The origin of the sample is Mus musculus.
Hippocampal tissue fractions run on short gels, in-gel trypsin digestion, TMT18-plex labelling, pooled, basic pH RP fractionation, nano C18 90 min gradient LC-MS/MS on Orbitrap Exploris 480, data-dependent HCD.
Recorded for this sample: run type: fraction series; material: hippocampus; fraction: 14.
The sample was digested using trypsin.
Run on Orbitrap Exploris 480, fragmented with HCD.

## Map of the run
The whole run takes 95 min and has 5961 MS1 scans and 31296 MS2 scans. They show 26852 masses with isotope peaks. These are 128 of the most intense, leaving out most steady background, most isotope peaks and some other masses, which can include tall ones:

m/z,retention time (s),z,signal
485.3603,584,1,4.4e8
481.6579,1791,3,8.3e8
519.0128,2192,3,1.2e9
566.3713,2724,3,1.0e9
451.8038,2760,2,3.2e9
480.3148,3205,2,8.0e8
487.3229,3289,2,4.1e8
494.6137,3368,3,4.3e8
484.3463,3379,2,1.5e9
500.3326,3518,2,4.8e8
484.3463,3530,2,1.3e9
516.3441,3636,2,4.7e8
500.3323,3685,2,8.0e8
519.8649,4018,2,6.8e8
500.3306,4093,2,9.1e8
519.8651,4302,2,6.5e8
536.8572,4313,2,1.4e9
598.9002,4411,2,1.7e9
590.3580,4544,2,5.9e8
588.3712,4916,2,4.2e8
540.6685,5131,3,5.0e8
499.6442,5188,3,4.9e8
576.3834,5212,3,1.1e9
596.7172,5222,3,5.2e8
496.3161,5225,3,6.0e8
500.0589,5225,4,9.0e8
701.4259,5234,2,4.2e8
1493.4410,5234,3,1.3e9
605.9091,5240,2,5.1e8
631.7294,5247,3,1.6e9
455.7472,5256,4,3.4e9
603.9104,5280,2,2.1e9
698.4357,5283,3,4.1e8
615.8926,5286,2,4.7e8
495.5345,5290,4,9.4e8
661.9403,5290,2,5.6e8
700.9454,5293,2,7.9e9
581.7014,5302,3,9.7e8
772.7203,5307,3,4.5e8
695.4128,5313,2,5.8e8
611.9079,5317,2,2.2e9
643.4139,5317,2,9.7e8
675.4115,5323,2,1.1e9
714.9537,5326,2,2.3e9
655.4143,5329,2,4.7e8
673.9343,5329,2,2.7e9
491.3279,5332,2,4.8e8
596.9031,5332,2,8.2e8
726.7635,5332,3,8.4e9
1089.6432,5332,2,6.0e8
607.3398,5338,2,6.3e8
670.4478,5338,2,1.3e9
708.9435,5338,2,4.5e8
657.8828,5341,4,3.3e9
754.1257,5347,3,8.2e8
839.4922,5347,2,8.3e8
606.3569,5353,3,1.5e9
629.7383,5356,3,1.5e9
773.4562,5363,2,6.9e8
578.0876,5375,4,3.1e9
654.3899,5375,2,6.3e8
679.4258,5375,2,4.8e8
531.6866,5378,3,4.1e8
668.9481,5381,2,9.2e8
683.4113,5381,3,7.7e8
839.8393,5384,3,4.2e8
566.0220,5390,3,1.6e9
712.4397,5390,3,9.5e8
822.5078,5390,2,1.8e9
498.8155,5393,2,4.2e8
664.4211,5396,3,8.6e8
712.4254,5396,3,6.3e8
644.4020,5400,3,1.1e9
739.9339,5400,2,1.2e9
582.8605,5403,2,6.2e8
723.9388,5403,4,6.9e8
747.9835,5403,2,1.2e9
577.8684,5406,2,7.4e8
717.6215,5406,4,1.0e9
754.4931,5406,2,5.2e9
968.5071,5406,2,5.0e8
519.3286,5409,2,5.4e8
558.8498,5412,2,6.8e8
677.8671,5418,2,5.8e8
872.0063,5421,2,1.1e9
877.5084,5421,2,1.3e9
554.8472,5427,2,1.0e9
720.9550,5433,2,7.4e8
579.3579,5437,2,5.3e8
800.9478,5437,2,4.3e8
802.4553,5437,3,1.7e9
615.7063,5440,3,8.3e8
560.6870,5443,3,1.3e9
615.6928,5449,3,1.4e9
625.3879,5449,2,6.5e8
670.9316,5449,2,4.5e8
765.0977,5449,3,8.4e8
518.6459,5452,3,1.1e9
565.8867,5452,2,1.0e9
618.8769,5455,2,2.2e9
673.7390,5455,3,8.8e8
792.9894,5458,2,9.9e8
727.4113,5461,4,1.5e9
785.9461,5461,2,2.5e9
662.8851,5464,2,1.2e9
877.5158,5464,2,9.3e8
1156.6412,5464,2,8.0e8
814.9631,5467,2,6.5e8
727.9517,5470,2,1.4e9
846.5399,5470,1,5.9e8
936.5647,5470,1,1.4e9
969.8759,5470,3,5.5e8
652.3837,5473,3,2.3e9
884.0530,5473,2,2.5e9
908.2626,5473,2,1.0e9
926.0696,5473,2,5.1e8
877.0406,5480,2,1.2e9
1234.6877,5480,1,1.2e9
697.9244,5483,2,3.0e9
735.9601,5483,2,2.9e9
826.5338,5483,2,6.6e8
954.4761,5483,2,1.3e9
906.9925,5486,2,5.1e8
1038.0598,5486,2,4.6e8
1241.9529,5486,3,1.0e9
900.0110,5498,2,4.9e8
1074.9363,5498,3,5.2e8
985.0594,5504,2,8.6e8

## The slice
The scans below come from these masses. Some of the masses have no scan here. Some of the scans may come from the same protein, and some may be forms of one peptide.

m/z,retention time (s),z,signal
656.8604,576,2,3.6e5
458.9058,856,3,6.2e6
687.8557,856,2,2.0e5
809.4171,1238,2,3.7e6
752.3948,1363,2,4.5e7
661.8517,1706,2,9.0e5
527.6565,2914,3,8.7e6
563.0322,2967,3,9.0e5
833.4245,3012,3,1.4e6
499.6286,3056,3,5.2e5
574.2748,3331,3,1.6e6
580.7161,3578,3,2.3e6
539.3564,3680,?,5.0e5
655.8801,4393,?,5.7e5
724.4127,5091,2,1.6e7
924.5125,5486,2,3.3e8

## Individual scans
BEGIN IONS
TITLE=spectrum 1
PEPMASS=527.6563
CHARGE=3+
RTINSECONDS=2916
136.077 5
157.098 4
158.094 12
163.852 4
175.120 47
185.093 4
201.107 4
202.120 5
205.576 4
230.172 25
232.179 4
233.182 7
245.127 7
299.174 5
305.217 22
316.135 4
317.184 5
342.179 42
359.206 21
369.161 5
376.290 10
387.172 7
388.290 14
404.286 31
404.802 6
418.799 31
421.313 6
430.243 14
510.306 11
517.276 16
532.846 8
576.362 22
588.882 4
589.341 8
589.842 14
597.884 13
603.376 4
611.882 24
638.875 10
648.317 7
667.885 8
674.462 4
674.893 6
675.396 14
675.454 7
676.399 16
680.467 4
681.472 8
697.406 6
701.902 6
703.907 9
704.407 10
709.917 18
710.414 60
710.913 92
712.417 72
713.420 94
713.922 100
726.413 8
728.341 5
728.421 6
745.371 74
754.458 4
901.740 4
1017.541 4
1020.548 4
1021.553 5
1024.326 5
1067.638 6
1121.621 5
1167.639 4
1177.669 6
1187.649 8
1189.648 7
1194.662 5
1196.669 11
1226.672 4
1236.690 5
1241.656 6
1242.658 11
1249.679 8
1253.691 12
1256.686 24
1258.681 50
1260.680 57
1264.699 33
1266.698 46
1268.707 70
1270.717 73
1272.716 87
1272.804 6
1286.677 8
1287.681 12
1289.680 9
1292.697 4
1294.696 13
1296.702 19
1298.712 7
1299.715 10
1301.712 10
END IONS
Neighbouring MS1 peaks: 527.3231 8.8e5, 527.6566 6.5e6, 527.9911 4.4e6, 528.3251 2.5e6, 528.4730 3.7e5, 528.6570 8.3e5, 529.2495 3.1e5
What each peak is:
y1-NH3: 158.094
y1: 175.120
y2-NH3: 245.127
cleaved tag: 305.217
int PMS: 316.135
y3-NH3: 342.179
y3: 359.206
a1: 376.290
int PMSA: 387.172
b1: 404.286
b2 2+: 418.799
y4: 430.243
y5: 517.276
b4 2+: 532.846
b5 2+: 576.362
y8 2+: 589.341
b6 2+: 611.882
y6: 648.317
y7-NH3: 728.341
y7: 745.371
y8: 1177.669
Candidate: (tmtpro)-VK(tmtpro)PMSAPSR
Est. probability: 99%
Close rivals: none found
Protein: Microtubule-associated protein 4 (Map4, P27546)

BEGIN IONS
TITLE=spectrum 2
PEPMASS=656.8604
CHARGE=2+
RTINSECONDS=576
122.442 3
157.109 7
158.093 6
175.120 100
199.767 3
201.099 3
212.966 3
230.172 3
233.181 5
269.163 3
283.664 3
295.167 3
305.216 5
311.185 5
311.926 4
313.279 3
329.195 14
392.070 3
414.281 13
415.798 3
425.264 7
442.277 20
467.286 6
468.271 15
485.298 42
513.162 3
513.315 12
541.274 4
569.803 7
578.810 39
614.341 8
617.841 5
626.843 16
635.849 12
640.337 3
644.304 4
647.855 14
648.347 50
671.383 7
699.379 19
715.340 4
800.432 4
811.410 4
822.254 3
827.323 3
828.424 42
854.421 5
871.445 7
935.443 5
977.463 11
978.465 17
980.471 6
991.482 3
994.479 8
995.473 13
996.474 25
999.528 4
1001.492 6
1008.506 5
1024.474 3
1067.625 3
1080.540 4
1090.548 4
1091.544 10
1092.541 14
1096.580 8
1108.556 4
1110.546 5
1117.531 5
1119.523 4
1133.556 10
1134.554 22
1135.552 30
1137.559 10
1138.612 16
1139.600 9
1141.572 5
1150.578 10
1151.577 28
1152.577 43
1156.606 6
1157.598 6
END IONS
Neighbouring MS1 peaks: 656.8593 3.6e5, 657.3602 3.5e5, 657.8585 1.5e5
What each peak is:
y1-H2O: 157.109
y1-NH3: 158.093
y1: 175.120
cleaved tag: 305.216
int PGR: 311.185
a1: 414.281
b1: 442.277
y4-H2O: 467.286
y4-NH3: 468.271
y4: 485.298
b2: 513.315
b8 2+: 569.803
y5: 614.341
p-H2O 2+: 647.855
p-NH3 2+: 648.347
a4: 671.383
b4: 699.379
a5: 800.432
b5: 828.424
y8-NH3: 854.421
y8: 871.445
Candidate: (tmtpro)-HAGEEPGRR
Est. probability: 95%
Close rivals: none found
Protein: Protein bassoon (Bsn, O88737)

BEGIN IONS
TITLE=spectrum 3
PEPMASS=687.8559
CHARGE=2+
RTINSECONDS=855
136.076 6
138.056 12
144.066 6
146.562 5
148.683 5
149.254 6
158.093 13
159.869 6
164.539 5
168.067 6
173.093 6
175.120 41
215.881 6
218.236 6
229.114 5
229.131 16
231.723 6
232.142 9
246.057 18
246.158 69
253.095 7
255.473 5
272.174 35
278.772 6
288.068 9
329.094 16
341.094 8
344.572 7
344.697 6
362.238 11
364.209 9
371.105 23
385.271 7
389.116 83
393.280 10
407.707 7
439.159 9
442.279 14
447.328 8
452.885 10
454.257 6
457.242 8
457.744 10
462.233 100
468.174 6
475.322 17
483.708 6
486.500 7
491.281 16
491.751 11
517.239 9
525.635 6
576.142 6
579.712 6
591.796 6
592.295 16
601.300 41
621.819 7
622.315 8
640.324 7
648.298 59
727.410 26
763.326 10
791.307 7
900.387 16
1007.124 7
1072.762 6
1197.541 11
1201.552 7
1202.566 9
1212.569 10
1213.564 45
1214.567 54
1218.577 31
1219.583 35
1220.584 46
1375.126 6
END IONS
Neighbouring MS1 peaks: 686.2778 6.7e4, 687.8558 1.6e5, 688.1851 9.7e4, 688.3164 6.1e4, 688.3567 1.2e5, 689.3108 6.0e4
What each peak is:
y1-NH3: 158.093
y1: 175.120
y2-NH3: 229.131
y2: 246.158
b1: 362.238
int HDAD: 439.159
a2: 447.328
b6 2+: 457.242
y4: 462.233
b2: 475.322
b7-H2O 2+: 491.751
b9-H2O 2+: 591.796
y6: 648.298
b4: 727.410
y7: 763.326
y8: 900.387
Candidate: (tmtpro)-GIHDADSEAR
Est. probability: 99%
Close rivals: none found
Protein: Isoform 2 of CLIP-associating protein 1 (Clasp1, Q80TV8-2) (or a close relative)

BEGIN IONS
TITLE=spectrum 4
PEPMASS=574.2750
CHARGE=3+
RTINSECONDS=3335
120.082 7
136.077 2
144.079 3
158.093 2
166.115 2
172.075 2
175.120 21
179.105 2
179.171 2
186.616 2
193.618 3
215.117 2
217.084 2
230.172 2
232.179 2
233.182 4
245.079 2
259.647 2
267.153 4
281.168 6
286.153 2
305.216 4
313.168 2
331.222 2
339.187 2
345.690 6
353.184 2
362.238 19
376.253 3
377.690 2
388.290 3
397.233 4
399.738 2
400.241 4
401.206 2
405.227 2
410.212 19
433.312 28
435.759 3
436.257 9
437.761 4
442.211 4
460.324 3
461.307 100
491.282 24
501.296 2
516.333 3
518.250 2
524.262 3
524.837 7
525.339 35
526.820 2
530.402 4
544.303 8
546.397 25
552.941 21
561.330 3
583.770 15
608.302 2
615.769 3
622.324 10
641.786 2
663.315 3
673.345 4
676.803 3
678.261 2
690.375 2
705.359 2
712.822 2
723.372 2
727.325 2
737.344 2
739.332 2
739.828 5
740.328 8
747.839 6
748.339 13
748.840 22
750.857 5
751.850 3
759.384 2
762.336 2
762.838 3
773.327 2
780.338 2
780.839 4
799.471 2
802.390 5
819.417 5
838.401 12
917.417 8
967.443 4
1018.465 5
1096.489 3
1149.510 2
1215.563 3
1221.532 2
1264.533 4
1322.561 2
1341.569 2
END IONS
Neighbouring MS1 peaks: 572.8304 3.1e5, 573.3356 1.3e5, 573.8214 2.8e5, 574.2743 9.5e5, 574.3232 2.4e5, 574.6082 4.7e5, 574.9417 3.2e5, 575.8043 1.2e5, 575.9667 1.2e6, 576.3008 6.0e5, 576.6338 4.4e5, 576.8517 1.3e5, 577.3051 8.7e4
What each peak is:
F immonium: 120.082
y1-NH3: 158.093
y2 2+: 166.115
y1: 175.120
y4-CH4SO 2+: 281.168
cleaved tag: 305.216
y4 2+: 313.168
y2: 331.222
y5-CH4SO 2+: 345.690
b1: 376.253
y5 2+: 377.690
y6-CH4SO 2+: 410.212
y6 2+: 442.211
b2: 491.282
p-CH4SO 3+: 552.941
y4-CH4SO: 561.330
y9-CH4SO 2+: 583.770
y4-NH3: 608.302
y9 2+: 615.769
b3: 622.324
y5-CH4SO: 690.375
b4-H2O: 705.359
b4: 723.372
y5-NH3: 737.344
y6-CH4SO: 819.417
b5: 838.401
b6: 967.443
b7: 1096.489
Candidate: (tmtpro)-ADMTDEEFM(ox)RR
Est. probability: 99%
Close rivals: none found
Protein: Protein bassoon (Bsn, O88737)

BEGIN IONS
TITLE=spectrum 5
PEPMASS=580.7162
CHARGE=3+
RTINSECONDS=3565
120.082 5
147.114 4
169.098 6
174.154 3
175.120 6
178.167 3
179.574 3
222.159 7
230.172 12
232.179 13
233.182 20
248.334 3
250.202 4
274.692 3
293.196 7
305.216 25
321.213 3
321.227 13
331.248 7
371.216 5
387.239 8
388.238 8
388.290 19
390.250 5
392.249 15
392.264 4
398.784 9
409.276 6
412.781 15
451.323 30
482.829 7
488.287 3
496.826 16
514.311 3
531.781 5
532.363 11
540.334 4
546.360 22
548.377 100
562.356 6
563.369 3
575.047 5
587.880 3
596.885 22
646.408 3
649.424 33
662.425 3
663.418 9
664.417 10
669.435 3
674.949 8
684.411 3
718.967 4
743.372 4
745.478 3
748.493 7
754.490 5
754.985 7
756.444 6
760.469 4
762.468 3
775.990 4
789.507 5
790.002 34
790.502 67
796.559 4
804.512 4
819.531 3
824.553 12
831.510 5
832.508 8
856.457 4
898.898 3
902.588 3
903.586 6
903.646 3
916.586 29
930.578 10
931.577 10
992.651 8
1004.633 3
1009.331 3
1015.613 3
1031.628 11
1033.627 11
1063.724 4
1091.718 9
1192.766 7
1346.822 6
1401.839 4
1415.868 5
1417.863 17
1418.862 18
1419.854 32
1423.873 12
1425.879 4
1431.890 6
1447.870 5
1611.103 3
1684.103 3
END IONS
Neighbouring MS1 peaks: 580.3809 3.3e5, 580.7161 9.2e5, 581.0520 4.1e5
What each peak is:
y2 2+: 274.692
cleaved tag: 305.216
y1: 451.323
b3 2+: 482.829
b4 2+: 532.363
y2: 548.377
b5-H2O 2+: 587.880
b5 2+: 596.885
b4: 1063.724
b5: 1192.766
Candidate: (tmtpro)-K(tmtpro)LNVEPK(tmtpro)
Est. probability: 75%
Close rivals: none found
Protein: Caprin-2 (Caprin2, Q05A80), if the peptide is right

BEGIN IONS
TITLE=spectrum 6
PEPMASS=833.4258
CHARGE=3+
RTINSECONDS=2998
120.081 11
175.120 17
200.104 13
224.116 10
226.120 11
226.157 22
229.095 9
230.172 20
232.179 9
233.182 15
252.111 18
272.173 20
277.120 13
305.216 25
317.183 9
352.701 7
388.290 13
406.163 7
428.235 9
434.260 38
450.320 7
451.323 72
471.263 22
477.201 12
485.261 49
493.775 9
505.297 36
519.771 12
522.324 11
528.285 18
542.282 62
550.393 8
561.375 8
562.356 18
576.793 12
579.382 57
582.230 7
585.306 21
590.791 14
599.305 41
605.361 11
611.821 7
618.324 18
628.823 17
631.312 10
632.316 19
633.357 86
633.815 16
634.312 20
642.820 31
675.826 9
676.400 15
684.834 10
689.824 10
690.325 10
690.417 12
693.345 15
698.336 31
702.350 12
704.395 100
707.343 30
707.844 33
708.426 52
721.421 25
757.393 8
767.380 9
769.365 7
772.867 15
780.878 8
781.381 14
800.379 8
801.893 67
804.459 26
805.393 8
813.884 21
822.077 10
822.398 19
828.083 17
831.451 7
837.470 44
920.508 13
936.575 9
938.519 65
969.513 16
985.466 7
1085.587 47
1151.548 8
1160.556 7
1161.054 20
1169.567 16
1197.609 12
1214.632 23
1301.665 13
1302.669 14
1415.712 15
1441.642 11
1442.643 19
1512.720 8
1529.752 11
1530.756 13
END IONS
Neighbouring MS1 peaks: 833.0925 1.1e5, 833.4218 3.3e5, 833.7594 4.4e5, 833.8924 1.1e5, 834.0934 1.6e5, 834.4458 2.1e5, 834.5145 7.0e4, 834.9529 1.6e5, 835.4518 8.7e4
What each peak is:
F immonium: 120.081
int AQ: 200.104
int HN-CO: 224.116
int NN: 229.095
int HN: 252.111
int EF: 277.120
cleaved tag: 305.216
b1: 434.260
y1: 451.323
b6 2+: 485.261
b2: 505.297
b7 2+: 542.282
y2-H2O: 561.375
y2-NH3: 562.356
y2: 579.382
b8-NH3 2+: 590.791
b8 2+: 599.305
a3: 605.361
b3: 633.357
b9-H2O 2+: 633.815
b9-NH3 2+: 634.312
b9 2+: 642.820
a4: 676.400
y3-H2O: 690.417
b10-H2O 2+: 698.336
b4: 704.395
b10 2+: 707.343
b10 2+ M+1: 707.844
y3: 708.426
b11 2+: 780.878
b11 2+ M+1: 781.381
b12-H2O 2+: 822.398
y4: 837.470
y5-H2O: 920.508
y5: 938.519
b6: 969.513
y6: 1085.587
b8: 1197.609
y7: 1214.632
y8: 1301.665
y8 M+1: 1302.669
y9: 1415.712
y10-NH3: 1512.720
y10: 1529.752
y10 M+1: 1530.756
Candidate: (tmtpro)-EAQAQHNNSEFTEEQK(tmtpro)
Est. probability: 99%
Close rivals: none found
Protein: Axin interactor, dorsalization-associated protein (Aida, Q8C4Q6)

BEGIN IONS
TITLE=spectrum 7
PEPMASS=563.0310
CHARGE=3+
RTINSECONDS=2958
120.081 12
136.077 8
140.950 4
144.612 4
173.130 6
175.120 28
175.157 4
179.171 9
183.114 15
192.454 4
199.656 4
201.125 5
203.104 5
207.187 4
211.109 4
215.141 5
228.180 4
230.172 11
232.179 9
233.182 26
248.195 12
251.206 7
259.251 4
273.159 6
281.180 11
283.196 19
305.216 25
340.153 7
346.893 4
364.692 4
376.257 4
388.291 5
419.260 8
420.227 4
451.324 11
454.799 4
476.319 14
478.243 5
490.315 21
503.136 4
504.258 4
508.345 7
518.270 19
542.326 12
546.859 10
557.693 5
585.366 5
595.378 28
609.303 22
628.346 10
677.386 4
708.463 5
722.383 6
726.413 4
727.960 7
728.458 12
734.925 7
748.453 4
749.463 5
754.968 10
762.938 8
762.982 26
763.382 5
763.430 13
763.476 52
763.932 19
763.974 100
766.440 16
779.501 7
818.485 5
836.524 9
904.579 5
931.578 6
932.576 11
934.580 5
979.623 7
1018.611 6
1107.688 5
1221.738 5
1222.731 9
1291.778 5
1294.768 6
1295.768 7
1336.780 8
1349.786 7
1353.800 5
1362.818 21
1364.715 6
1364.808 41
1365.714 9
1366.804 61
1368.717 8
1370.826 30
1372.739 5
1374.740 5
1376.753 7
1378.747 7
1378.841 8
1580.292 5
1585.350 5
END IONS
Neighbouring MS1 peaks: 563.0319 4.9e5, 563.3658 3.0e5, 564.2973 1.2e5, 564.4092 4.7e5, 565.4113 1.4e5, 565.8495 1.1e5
What each peak is:
cleaved tag: 305.216
b1: 419.260
y1: 451.324
b3 2+: 454.799
b4 2+: 490.315
y2: 508.345
b5 2+: 546.859
y3: 595.378
y4: 708.463
y5: 779.501
y6: 836.524
b4: 979.623
Candidate: (tmtpro)-NK(tmtpro)GAISGK(tmtpro)
Est. probability: 90%
Close rivals: none found
Protein: Connector enhancer of kinase suppressor of ras 2 (Cnksr2, Q80YA9)

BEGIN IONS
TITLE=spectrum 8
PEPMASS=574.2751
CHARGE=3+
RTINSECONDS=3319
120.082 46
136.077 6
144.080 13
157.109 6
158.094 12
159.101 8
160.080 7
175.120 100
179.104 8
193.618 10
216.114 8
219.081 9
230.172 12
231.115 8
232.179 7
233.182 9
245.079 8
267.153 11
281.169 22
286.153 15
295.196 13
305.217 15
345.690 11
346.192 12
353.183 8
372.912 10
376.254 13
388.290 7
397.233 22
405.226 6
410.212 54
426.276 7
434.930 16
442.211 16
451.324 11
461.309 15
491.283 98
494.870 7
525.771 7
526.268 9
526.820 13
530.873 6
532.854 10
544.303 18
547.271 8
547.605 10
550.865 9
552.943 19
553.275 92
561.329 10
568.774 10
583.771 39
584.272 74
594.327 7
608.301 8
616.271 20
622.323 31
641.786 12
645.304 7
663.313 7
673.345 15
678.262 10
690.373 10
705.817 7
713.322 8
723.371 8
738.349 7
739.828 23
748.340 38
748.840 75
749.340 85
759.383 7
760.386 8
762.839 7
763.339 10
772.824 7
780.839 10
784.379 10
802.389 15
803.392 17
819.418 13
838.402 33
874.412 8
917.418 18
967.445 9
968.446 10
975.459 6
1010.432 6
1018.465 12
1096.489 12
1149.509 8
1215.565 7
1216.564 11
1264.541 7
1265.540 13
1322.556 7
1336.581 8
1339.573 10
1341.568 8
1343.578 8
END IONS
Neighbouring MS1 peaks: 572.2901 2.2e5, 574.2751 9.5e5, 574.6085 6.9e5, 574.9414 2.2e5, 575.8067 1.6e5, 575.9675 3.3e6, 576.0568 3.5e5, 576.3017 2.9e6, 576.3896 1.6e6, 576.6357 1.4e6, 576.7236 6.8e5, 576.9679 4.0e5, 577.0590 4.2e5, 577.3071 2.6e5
The same precursor as scan 4 and at about the same time. Shared peaks include that scan's b2, b3, b4, b5, b6, b7, y1 and y6 2+.
What each peak is:
F immonium: 120.082
y1-H2O: 157.109
y1-NH3: 158.094
y1: 175.120
cleaved tag: 305.217
b1: 376.254
y6-CH4SO 2+: 410.212
y6 2+: 442.211
b2: 491.283
p-CH4SO 3+: 552.943
y4-CH4SO: 561.329
a3: 594.327
y4-NH3: 608.301
b3: 622.323
y5-CH4SO: 690.373
b4: 723.371
y6-CH4SO: 819.418
b5: 838.402
b6: 967.445
b6 M+1: 968.446
b7: 1096.489
Candidate: (tmtpro)-ADMTDEEFM(ox)RR
Est. probability: 99%
Close rivals: none found
Protein: Protein bassoon (Bsn, O88737)

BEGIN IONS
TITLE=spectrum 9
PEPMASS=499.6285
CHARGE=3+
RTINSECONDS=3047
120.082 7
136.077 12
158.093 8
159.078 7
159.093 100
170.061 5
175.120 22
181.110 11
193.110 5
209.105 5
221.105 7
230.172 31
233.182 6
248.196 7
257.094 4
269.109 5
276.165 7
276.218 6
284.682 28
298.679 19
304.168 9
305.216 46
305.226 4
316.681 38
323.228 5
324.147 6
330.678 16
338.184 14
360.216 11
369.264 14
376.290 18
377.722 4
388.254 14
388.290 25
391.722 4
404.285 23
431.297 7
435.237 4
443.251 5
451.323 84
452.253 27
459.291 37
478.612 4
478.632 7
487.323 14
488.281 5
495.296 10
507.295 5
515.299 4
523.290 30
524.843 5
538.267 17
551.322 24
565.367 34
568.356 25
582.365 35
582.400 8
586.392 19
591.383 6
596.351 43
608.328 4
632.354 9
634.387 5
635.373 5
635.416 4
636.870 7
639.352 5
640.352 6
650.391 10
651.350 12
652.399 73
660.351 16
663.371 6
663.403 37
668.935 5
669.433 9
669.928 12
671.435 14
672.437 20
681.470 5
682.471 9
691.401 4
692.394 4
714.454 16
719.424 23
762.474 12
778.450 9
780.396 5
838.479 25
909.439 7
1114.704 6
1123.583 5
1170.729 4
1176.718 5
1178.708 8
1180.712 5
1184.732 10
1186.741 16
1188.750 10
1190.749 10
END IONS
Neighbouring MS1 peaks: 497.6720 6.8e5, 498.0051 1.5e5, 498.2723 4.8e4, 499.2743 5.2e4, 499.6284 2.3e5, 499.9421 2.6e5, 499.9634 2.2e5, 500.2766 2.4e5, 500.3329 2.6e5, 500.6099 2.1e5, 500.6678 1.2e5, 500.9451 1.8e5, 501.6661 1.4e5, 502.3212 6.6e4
What each peak is:
cleaved tag: 305.216
y3 2+: 360.216
a1: 376.290
b1: 404.285
y1: 451.323
b2-CH4SO: 487.323
b2: 551.322
y2: 582.365
b3-CH4SO: 586.392
b3: 650.391
b4-CH4SO: 714.454
y3: 719.424
b4: 778.450
Candidate: (tmtpro)-VM(ox)VQHMK(tmtpro)
Est. probability: 99%
Close rivals: none found
Protein: Inactive phospholipase C-like protein 2 (Plcl2, Q8K394)

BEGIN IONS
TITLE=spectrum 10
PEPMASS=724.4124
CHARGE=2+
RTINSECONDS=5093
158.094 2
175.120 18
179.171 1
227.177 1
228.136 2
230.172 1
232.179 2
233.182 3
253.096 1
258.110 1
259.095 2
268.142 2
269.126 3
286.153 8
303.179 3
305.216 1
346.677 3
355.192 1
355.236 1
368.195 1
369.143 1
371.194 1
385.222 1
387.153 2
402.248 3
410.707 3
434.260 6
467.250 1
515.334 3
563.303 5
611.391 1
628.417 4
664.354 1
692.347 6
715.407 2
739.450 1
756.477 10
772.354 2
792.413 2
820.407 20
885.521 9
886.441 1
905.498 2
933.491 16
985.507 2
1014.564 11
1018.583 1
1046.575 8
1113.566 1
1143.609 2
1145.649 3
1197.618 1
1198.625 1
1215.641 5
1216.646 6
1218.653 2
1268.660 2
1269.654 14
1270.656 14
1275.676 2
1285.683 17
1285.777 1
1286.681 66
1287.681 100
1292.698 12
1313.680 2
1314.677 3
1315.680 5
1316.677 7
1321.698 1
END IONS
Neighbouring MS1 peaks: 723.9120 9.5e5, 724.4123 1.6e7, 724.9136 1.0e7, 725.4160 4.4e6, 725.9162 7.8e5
What each peak is:
y1-NH3: 158.094
y1: 175.120
y2-NH3: 286.153
y2: 303.179
cleaved tag: 305.216
int QLL: 355.236
int EEQ-H2O: 369.143
int EQL: 371.194
y3-NH3: 385.222
int EEQ: 387.153
y3: 402.248
b1: 434.260
y4: 515.334
b2: 563.303
y5-NH3: 611.391
y5: 628.417
a3: 664.354
b3: 692.347
p-H2O 2+: 715.407
y6-NH3: 739.450
y6: 756.477
a4: 792.413
b4: 820.407
y7: 885.521
a5: 905.498
b5: 933.491
y8: 1014.564
a6: 1018.583
b6: 1046.575
b7: 1145.649
Candidate: (tmtpro)-EEEQLLVQR
Est. probability: 99%
Close rivals: none found
Protein: Protein bassoon (Bsn, O88737)

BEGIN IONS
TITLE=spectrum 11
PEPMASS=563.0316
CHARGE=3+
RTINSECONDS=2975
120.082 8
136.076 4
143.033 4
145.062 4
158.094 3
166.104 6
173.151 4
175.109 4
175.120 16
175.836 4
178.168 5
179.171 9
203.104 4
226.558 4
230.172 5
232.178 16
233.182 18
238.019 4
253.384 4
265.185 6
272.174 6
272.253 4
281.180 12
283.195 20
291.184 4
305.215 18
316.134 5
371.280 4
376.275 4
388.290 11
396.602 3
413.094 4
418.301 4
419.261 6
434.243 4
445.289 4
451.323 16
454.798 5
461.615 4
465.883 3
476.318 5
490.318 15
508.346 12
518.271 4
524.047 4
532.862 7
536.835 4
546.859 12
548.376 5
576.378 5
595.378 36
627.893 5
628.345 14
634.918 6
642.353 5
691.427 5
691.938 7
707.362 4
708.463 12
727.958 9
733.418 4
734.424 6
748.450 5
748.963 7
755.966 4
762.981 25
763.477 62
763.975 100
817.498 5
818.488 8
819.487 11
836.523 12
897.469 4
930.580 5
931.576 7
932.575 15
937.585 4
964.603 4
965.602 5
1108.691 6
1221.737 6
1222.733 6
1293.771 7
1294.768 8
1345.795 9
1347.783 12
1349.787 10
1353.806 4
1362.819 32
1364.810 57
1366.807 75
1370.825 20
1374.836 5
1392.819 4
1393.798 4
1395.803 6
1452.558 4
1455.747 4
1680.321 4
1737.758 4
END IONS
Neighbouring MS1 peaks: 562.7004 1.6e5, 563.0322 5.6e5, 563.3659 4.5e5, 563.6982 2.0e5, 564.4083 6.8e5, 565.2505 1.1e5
Same precursor as scan 7 and at about the same time. Shared peaks include scan 7's b3 2+, b4 2+, b5 2+, y1, y2, y3, y4 and y6.
What each peak is:
cleaved tag: 305.215
b1: 419.261
y1: 451.323
b3 2+: 454.798
b4 2+: 490.318
y2: 508.346
b5 2+: 546.859
y3: 595.378
y7 2+: 634.918
y4: 708.463
y6: 836.523
Candidate: (tmtpro)-NK(tmtpro)GAISGK(tmtpro)
Est. probability: 90%
Close rivals: none found
Protein: Connector enhancer of kinase suppressor of ras 2 (Cnksr2, Q80YA9)

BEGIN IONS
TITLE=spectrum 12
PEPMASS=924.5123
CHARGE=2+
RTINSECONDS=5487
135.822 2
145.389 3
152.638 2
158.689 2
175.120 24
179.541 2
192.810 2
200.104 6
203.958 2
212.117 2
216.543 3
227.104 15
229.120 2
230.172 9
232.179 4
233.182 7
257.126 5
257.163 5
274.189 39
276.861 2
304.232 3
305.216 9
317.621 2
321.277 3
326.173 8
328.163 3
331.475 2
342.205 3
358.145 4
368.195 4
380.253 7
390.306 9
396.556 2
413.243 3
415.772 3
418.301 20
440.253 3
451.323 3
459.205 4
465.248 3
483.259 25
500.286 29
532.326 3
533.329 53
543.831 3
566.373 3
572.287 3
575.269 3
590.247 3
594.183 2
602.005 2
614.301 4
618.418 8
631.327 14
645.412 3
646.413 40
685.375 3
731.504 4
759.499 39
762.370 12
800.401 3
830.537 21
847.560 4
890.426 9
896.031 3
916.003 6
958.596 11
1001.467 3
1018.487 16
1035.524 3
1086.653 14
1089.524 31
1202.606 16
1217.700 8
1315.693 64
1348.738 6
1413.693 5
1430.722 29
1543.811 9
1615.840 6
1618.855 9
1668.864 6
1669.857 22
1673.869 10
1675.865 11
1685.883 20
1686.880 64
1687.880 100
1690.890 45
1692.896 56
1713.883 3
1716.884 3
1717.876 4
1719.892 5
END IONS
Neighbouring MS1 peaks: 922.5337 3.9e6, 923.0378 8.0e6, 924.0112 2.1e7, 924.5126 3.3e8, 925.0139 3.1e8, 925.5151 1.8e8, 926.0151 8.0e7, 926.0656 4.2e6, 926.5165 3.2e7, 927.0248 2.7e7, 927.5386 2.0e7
What each peak is:
y1: 175.120
int AQ: 200.104
int PE: 227.104
int DL: 229.120
int QQ: 257.126
y2-NH3: 257.163
y2: 274.189
cleaved tag: 305.216
int PEV: 326.173
int AQQ: 328.163
int DLI: 342.205
int MPE: 358.145
a1: 390.306
int DLIA: 413.243
b1: 418.301
int AQQM: 459.205
y4-NH3: 483.259
y4: 500.286
b2: 533.329
y5-NH3: 614.301
a3: 618.418
y5: 631.327
b3: 646.413
a4: 731.504
b4: 759.499
y6: 762.370
b5: 830.537
y7: 890.426
p-NH3 2+: 916.003
b6: 958.596
y8-NH3: 1001.467
y8: 1018.487
b7: 1086.653
y9: 1089.524
y10: 1202.606
b8: 1217.700
y11: 1315.693
b9: 1348.738
y12-NH3: 1413.693
y12: 1430.722
Candidate: (tmtpro)-LDLIAQQMMPEVR
Est. probability: 99%
Close rivals: none found
Protein: V-type proton ATPase subunit E 1 (Atp6v1e1, P50518)

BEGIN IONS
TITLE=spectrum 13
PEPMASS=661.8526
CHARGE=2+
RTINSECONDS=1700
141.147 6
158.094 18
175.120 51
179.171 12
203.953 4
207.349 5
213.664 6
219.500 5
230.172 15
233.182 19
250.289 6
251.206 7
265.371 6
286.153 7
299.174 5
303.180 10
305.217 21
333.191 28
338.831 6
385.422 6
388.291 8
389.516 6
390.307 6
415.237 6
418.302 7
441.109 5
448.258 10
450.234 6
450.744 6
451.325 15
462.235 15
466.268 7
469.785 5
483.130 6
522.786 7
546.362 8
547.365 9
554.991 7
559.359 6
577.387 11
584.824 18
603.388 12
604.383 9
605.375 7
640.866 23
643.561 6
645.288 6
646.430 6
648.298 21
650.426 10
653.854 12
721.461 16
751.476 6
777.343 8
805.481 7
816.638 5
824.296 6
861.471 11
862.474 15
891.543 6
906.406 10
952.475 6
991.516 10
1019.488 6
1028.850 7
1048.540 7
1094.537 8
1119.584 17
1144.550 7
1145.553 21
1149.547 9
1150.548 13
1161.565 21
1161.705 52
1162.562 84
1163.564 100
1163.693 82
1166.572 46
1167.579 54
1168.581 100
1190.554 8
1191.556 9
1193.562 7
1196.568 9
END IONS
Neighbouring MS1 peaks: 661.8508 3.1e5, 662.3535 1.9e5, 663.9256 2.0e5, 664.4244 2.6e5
What each peak is:
y1-NH3: 158.094
y1: 175.120
cleaved tag: 305.217
y3: 333.191
a1: 390.307
b1: 418.302
y4: 462.235
b2: 546.362
y6: 648.298
y7: 777.343
b5: 861.471
Candidate: (tmtpro)-LQEGEEGTR
Est. probability: 90%
Close rivals: none found
Protein: Teneurin-1 (Tenm1, Q9WTS4)

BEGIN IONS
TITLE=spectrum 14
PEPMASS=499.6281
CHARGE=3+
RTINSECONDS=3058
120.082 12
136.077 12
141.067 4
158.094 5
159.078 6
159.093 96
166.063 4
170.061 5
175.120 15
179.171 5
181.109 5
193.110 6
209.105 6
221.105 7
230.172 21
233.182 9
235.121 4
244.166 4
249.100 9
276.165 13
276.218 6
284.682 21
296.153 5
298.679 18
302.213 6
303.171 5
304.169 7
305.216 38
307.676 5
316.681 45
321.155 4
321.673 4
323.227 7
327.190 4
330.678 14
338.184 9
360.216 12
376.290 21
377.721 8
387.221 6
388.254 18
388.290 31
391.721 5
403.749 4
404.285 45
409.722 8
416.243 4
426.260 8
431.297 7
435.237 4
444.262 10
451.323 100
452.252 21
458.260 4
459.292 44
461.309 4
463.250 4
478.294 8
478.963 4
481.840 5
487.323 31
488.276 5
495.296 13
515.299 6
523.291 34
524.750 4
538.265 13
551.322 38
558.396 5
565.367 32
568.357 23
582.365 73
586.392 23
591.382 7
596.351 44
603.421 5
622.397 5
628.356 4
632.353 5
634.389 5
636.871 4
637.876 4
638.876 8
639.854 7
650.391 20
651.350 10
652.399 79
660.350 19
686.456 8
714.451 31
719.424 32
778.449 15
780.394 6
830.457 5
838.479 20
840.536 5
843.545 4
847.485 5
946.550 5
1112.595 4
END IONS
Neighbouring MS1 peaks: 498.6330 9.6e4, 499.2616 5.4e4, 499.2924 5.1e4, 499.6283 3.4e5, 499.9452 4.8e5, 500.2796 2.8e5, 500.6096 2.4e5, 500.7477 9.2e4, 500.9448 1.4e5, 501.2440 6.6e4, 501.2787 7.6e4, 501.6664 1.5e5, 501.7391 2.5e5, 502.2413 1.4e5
Same precursor as scan 9 and at about the same time. Recurring here: scan 9's b1, b2, b3, b4, y1, y2, y3 and y3 2+.
What each peak is:
cleaved tag: 305.216
y3 2+: 360.216
a1: 376.290
b1: 404.285
y1: 451.323
b5 2+: 458.260
p-CH4SO 3+: 478.294
b2-CH4SO: 487.323
b2: 551.322
y2: 582.365
b3-CH4SO: 586.392
a3: 622.397
b3: 650.391
b4-CH4SO: 714.451
y3: 719.424
b4: 778.449
y4-NH3: 830.457
y4: 847.485
y5: 946.550
Candidate: (tmtpro)-VM(ox)VQHMK(tmtpro)
Est. probability: 99%
Close rivals: none found
Protein: Inactive phospholipase C-like protein 2 (Plcl2, Q8K394)

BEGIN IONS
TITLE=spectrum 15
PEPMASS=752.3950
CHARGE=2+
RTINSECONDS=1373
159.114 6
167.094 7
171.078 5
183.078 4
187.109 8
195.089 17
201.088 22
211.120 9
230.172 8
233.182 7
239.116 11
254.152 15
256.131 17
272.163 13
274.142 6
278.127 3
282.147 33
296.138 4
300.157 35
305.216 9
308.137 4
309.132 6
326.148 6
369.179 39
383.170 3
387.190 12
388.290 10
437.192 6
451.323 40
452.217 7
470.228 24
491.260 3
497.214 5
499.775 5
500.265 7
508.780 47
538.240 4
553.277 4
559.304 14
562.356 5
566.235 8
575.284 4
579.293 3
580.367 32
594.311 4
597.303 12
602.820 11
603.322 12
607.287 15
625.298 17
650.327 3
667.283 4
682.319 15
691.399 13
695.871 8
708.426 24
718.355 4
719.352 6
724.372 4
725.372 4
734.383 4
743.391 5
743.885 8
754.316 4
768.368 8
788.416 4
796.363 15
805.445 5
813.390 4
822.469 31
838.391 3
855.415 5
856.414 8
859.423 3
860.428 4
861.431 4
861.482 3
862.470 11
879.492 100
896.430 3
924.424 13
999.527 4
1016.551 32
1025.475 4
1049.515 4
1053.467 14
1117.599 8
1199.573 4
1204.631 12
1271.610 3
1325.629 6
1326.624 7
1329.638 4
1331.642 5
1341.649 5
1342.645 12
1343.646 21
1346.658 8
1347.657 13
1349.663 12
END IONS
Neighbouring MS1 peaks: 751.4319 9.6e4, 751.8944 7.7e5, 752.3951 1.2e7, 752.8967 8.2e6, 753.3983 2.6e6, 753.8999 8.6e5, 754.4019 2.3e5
What each peak is:
int SV-CO: 159.114
int HG-CO: 167.094
b2-H2O: 183.078
int SV: 187.109
int HG: 195.089
b2: 201.088
int TH-CO: 211.120
int TH: 239.116
int SVS-H2O: 256.131
a3: 272.163
int SVS: 274.142
int THG-H2O: 278.127
b3-H2O: 282.147
int THG: 296.138
b3: 300.157
cleaved tag: 305.216
int STH-H2O: 308.137
int HGN: 309.132
int STH: 326.148
b4-H2O: 369.179
int STHG: 383.170
b4: 387.190
int HGNQ: 437.192
y1: 451.323
b5-H2O: 470.228
y6-H2O 2+: 499.775
y6-NH3 2+: 500.265
y6 2+: 508.780
y7 2+: 559.304
y2-H2O: 562.356
y2: 580.367
y8-NH3 2+: 594.311
a6: 597.303
y8 2+: 602.820
y8 2+ M+1: 603.322
b6-H2O: 607.287
b6: 625.298
b7: 682.319
y3-NH3: 691.399
y10 2+: 695.871
y3: 708.426
p-H2O 2+: 743.391
p-NH3 2+: 743.885
a8: 768.368
b8: 796.363
y4-NH3: 805.445
y4: 822.469
y5-H2O: 861.482
y5-NH3: 862.470
y5: 879.492
a9: 896.430
b9: 924.424
y6-NH3: 999.527
y6: 1016.551
a10: 1025.475
b10: 1053.467
y7: 1117.599
y8: 1204.631
Candidate: (ac)-ASVSTHGNQEK(tmtpro)
Est. probability: 99%
Close rivals: none found
Protein: OCIA domain-containing protein 2 (Ociad2, Q9D8W7)

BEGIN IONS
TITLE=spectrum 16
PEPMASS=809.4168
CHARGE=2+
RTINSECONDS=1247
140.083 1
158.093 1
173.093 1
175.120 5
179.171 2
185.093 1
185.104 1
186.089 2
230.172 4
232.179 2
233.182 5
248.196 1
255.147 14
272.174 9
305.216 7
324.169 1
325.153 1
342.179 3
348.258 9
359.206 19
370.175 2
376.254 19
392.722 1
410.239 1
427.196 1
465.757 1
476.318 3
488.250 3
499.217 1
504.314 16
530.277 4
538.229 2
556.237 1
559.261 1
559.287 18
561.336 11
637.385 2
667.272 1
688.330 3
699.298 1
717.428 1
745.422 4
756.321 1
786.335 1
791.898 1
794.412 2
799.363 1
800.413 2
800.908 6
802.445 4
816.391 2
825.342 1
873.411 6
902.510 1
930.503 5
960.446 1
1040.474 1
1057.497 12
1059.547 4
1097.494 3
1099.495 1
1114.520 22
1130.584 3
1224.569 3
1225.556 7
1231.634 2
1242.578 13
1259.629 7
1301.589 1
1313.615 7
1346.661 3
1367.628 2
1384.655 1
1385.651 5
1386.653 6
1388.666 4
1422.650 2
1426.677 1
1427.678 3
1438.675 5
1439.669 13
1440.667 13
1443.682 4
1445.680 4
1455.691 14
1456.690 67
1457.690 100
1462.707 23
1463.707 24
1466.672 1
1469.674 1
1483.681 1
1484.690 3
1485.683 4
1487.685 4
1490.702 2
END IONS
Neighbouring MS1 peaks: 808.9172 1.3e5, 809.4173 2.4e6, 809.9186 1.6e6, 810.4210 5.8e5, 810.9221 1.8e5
What each peak is:
y1-NH3: 158.093
y1: 175.120
int PS: 185.093
int QG: 186.089
y2-NH3: 255.147
y2: 272.174
cleaved tag: 305.216
y3-NH3: 342.179
a1: 348.258
y3: 359.206
int QGPS: 370.175
b1: 376.254
a2: 476.318
y4: 488.250
int PSGQE: 499.217
b2: 504.314
y5: 559.287
b3: 561.336
y6: 688.330
a5: 717.428
b5: 745.422
y7-NH3: 799.363
p-H2O 2+: 800.413
p-NH3 2+: 800.908
b6: 802.445
y7: 816.391
y8: 873.411
a7: 902.510
b7: 930.503
y9: 960.446
y10-NH3: 1040.474
y10: 1057.497
b8: 1059.547
y11-NH3: 1097.494
y11: 1114.520
b9: 1130.584
y12-H2O: 1224.569
y12-NH3: 1225.556
a10: 1231.634
y12: 1242.578
b10: 1259.629
b11: 1346.661
b12-NH3: 1426.677
Candidate: (tmtpro)-AQGPSGQEAESPR
Est. probability: 99%
Close rivals: none found
Protein: Protein bassoon (Bsn, O88737)

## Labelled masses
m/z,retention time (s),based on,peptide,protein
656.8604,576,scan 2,(tmtpro)-HAGEEPGRR,Bsn
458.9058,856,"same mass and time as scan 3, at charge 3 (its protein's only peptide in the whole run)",(tmtpro)-GIHDADSEAR,Clasp1 (or a close relative) (rests on one peptide)
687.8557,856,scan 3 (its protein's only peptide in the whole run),(tmtpro)-GIHDADSEAR,Clasp1 (or a close relative) (rests on one peptide)
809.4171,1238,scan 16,(tmtpro)-AQGPSGQEAESPR,Bsn
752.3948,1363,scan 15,(ac)-ASVSTHGNQEK(tmtpro),Ociad2
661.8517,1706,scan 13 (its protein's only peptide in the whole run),(tmtpro)-LQEGEEGTR,Tenm1 (rests on one peptide)
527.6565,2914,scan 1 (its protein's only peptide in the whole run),(tmtpro)-VK(tmtpro)PMSAPSR,Map4 (rests on one peptide)
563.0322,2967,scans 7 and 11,(tmtpro)-NK(tmtpro)GAISGK(tmtpro),Cnksr2
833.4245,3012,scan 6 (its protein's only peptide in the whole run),(tmtpro)-EAQAQHNNSEFTEEQK(tmtpro),Aida (rests on one peptide)
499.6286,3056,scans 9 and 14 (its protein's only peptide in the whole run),(tmtpro)-VM(ox)VQHMK(tmtpro),Plcl2 (rests on one peptide)
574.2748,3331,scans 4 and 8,(tmtpro)-ADMTDEEFM(ox)RR,Bsn
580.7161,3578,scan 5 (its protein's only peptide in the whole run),(tmtpro)-K(tmtpro)LNVEPK(tmtpro) (uncertain),"Caprin2, if the peptide is right (rests on one peptide)"
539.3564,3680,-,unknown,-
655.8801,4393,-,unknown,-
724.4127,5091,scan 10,(tmtpro)-EEEQLLVQR,Bsn
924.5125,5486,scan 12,(tmtpro)-LDLIAQQMMPEVR,Atp6v1e1

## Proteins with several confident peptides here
- Scans 2, 4, 8, 10 and 16: 4 peptides of Protein bassoon (Bsn, O88737). These scans cover residues 111-123, 849-859, 2414-2422 and 3666-3674 of its 3942 residues.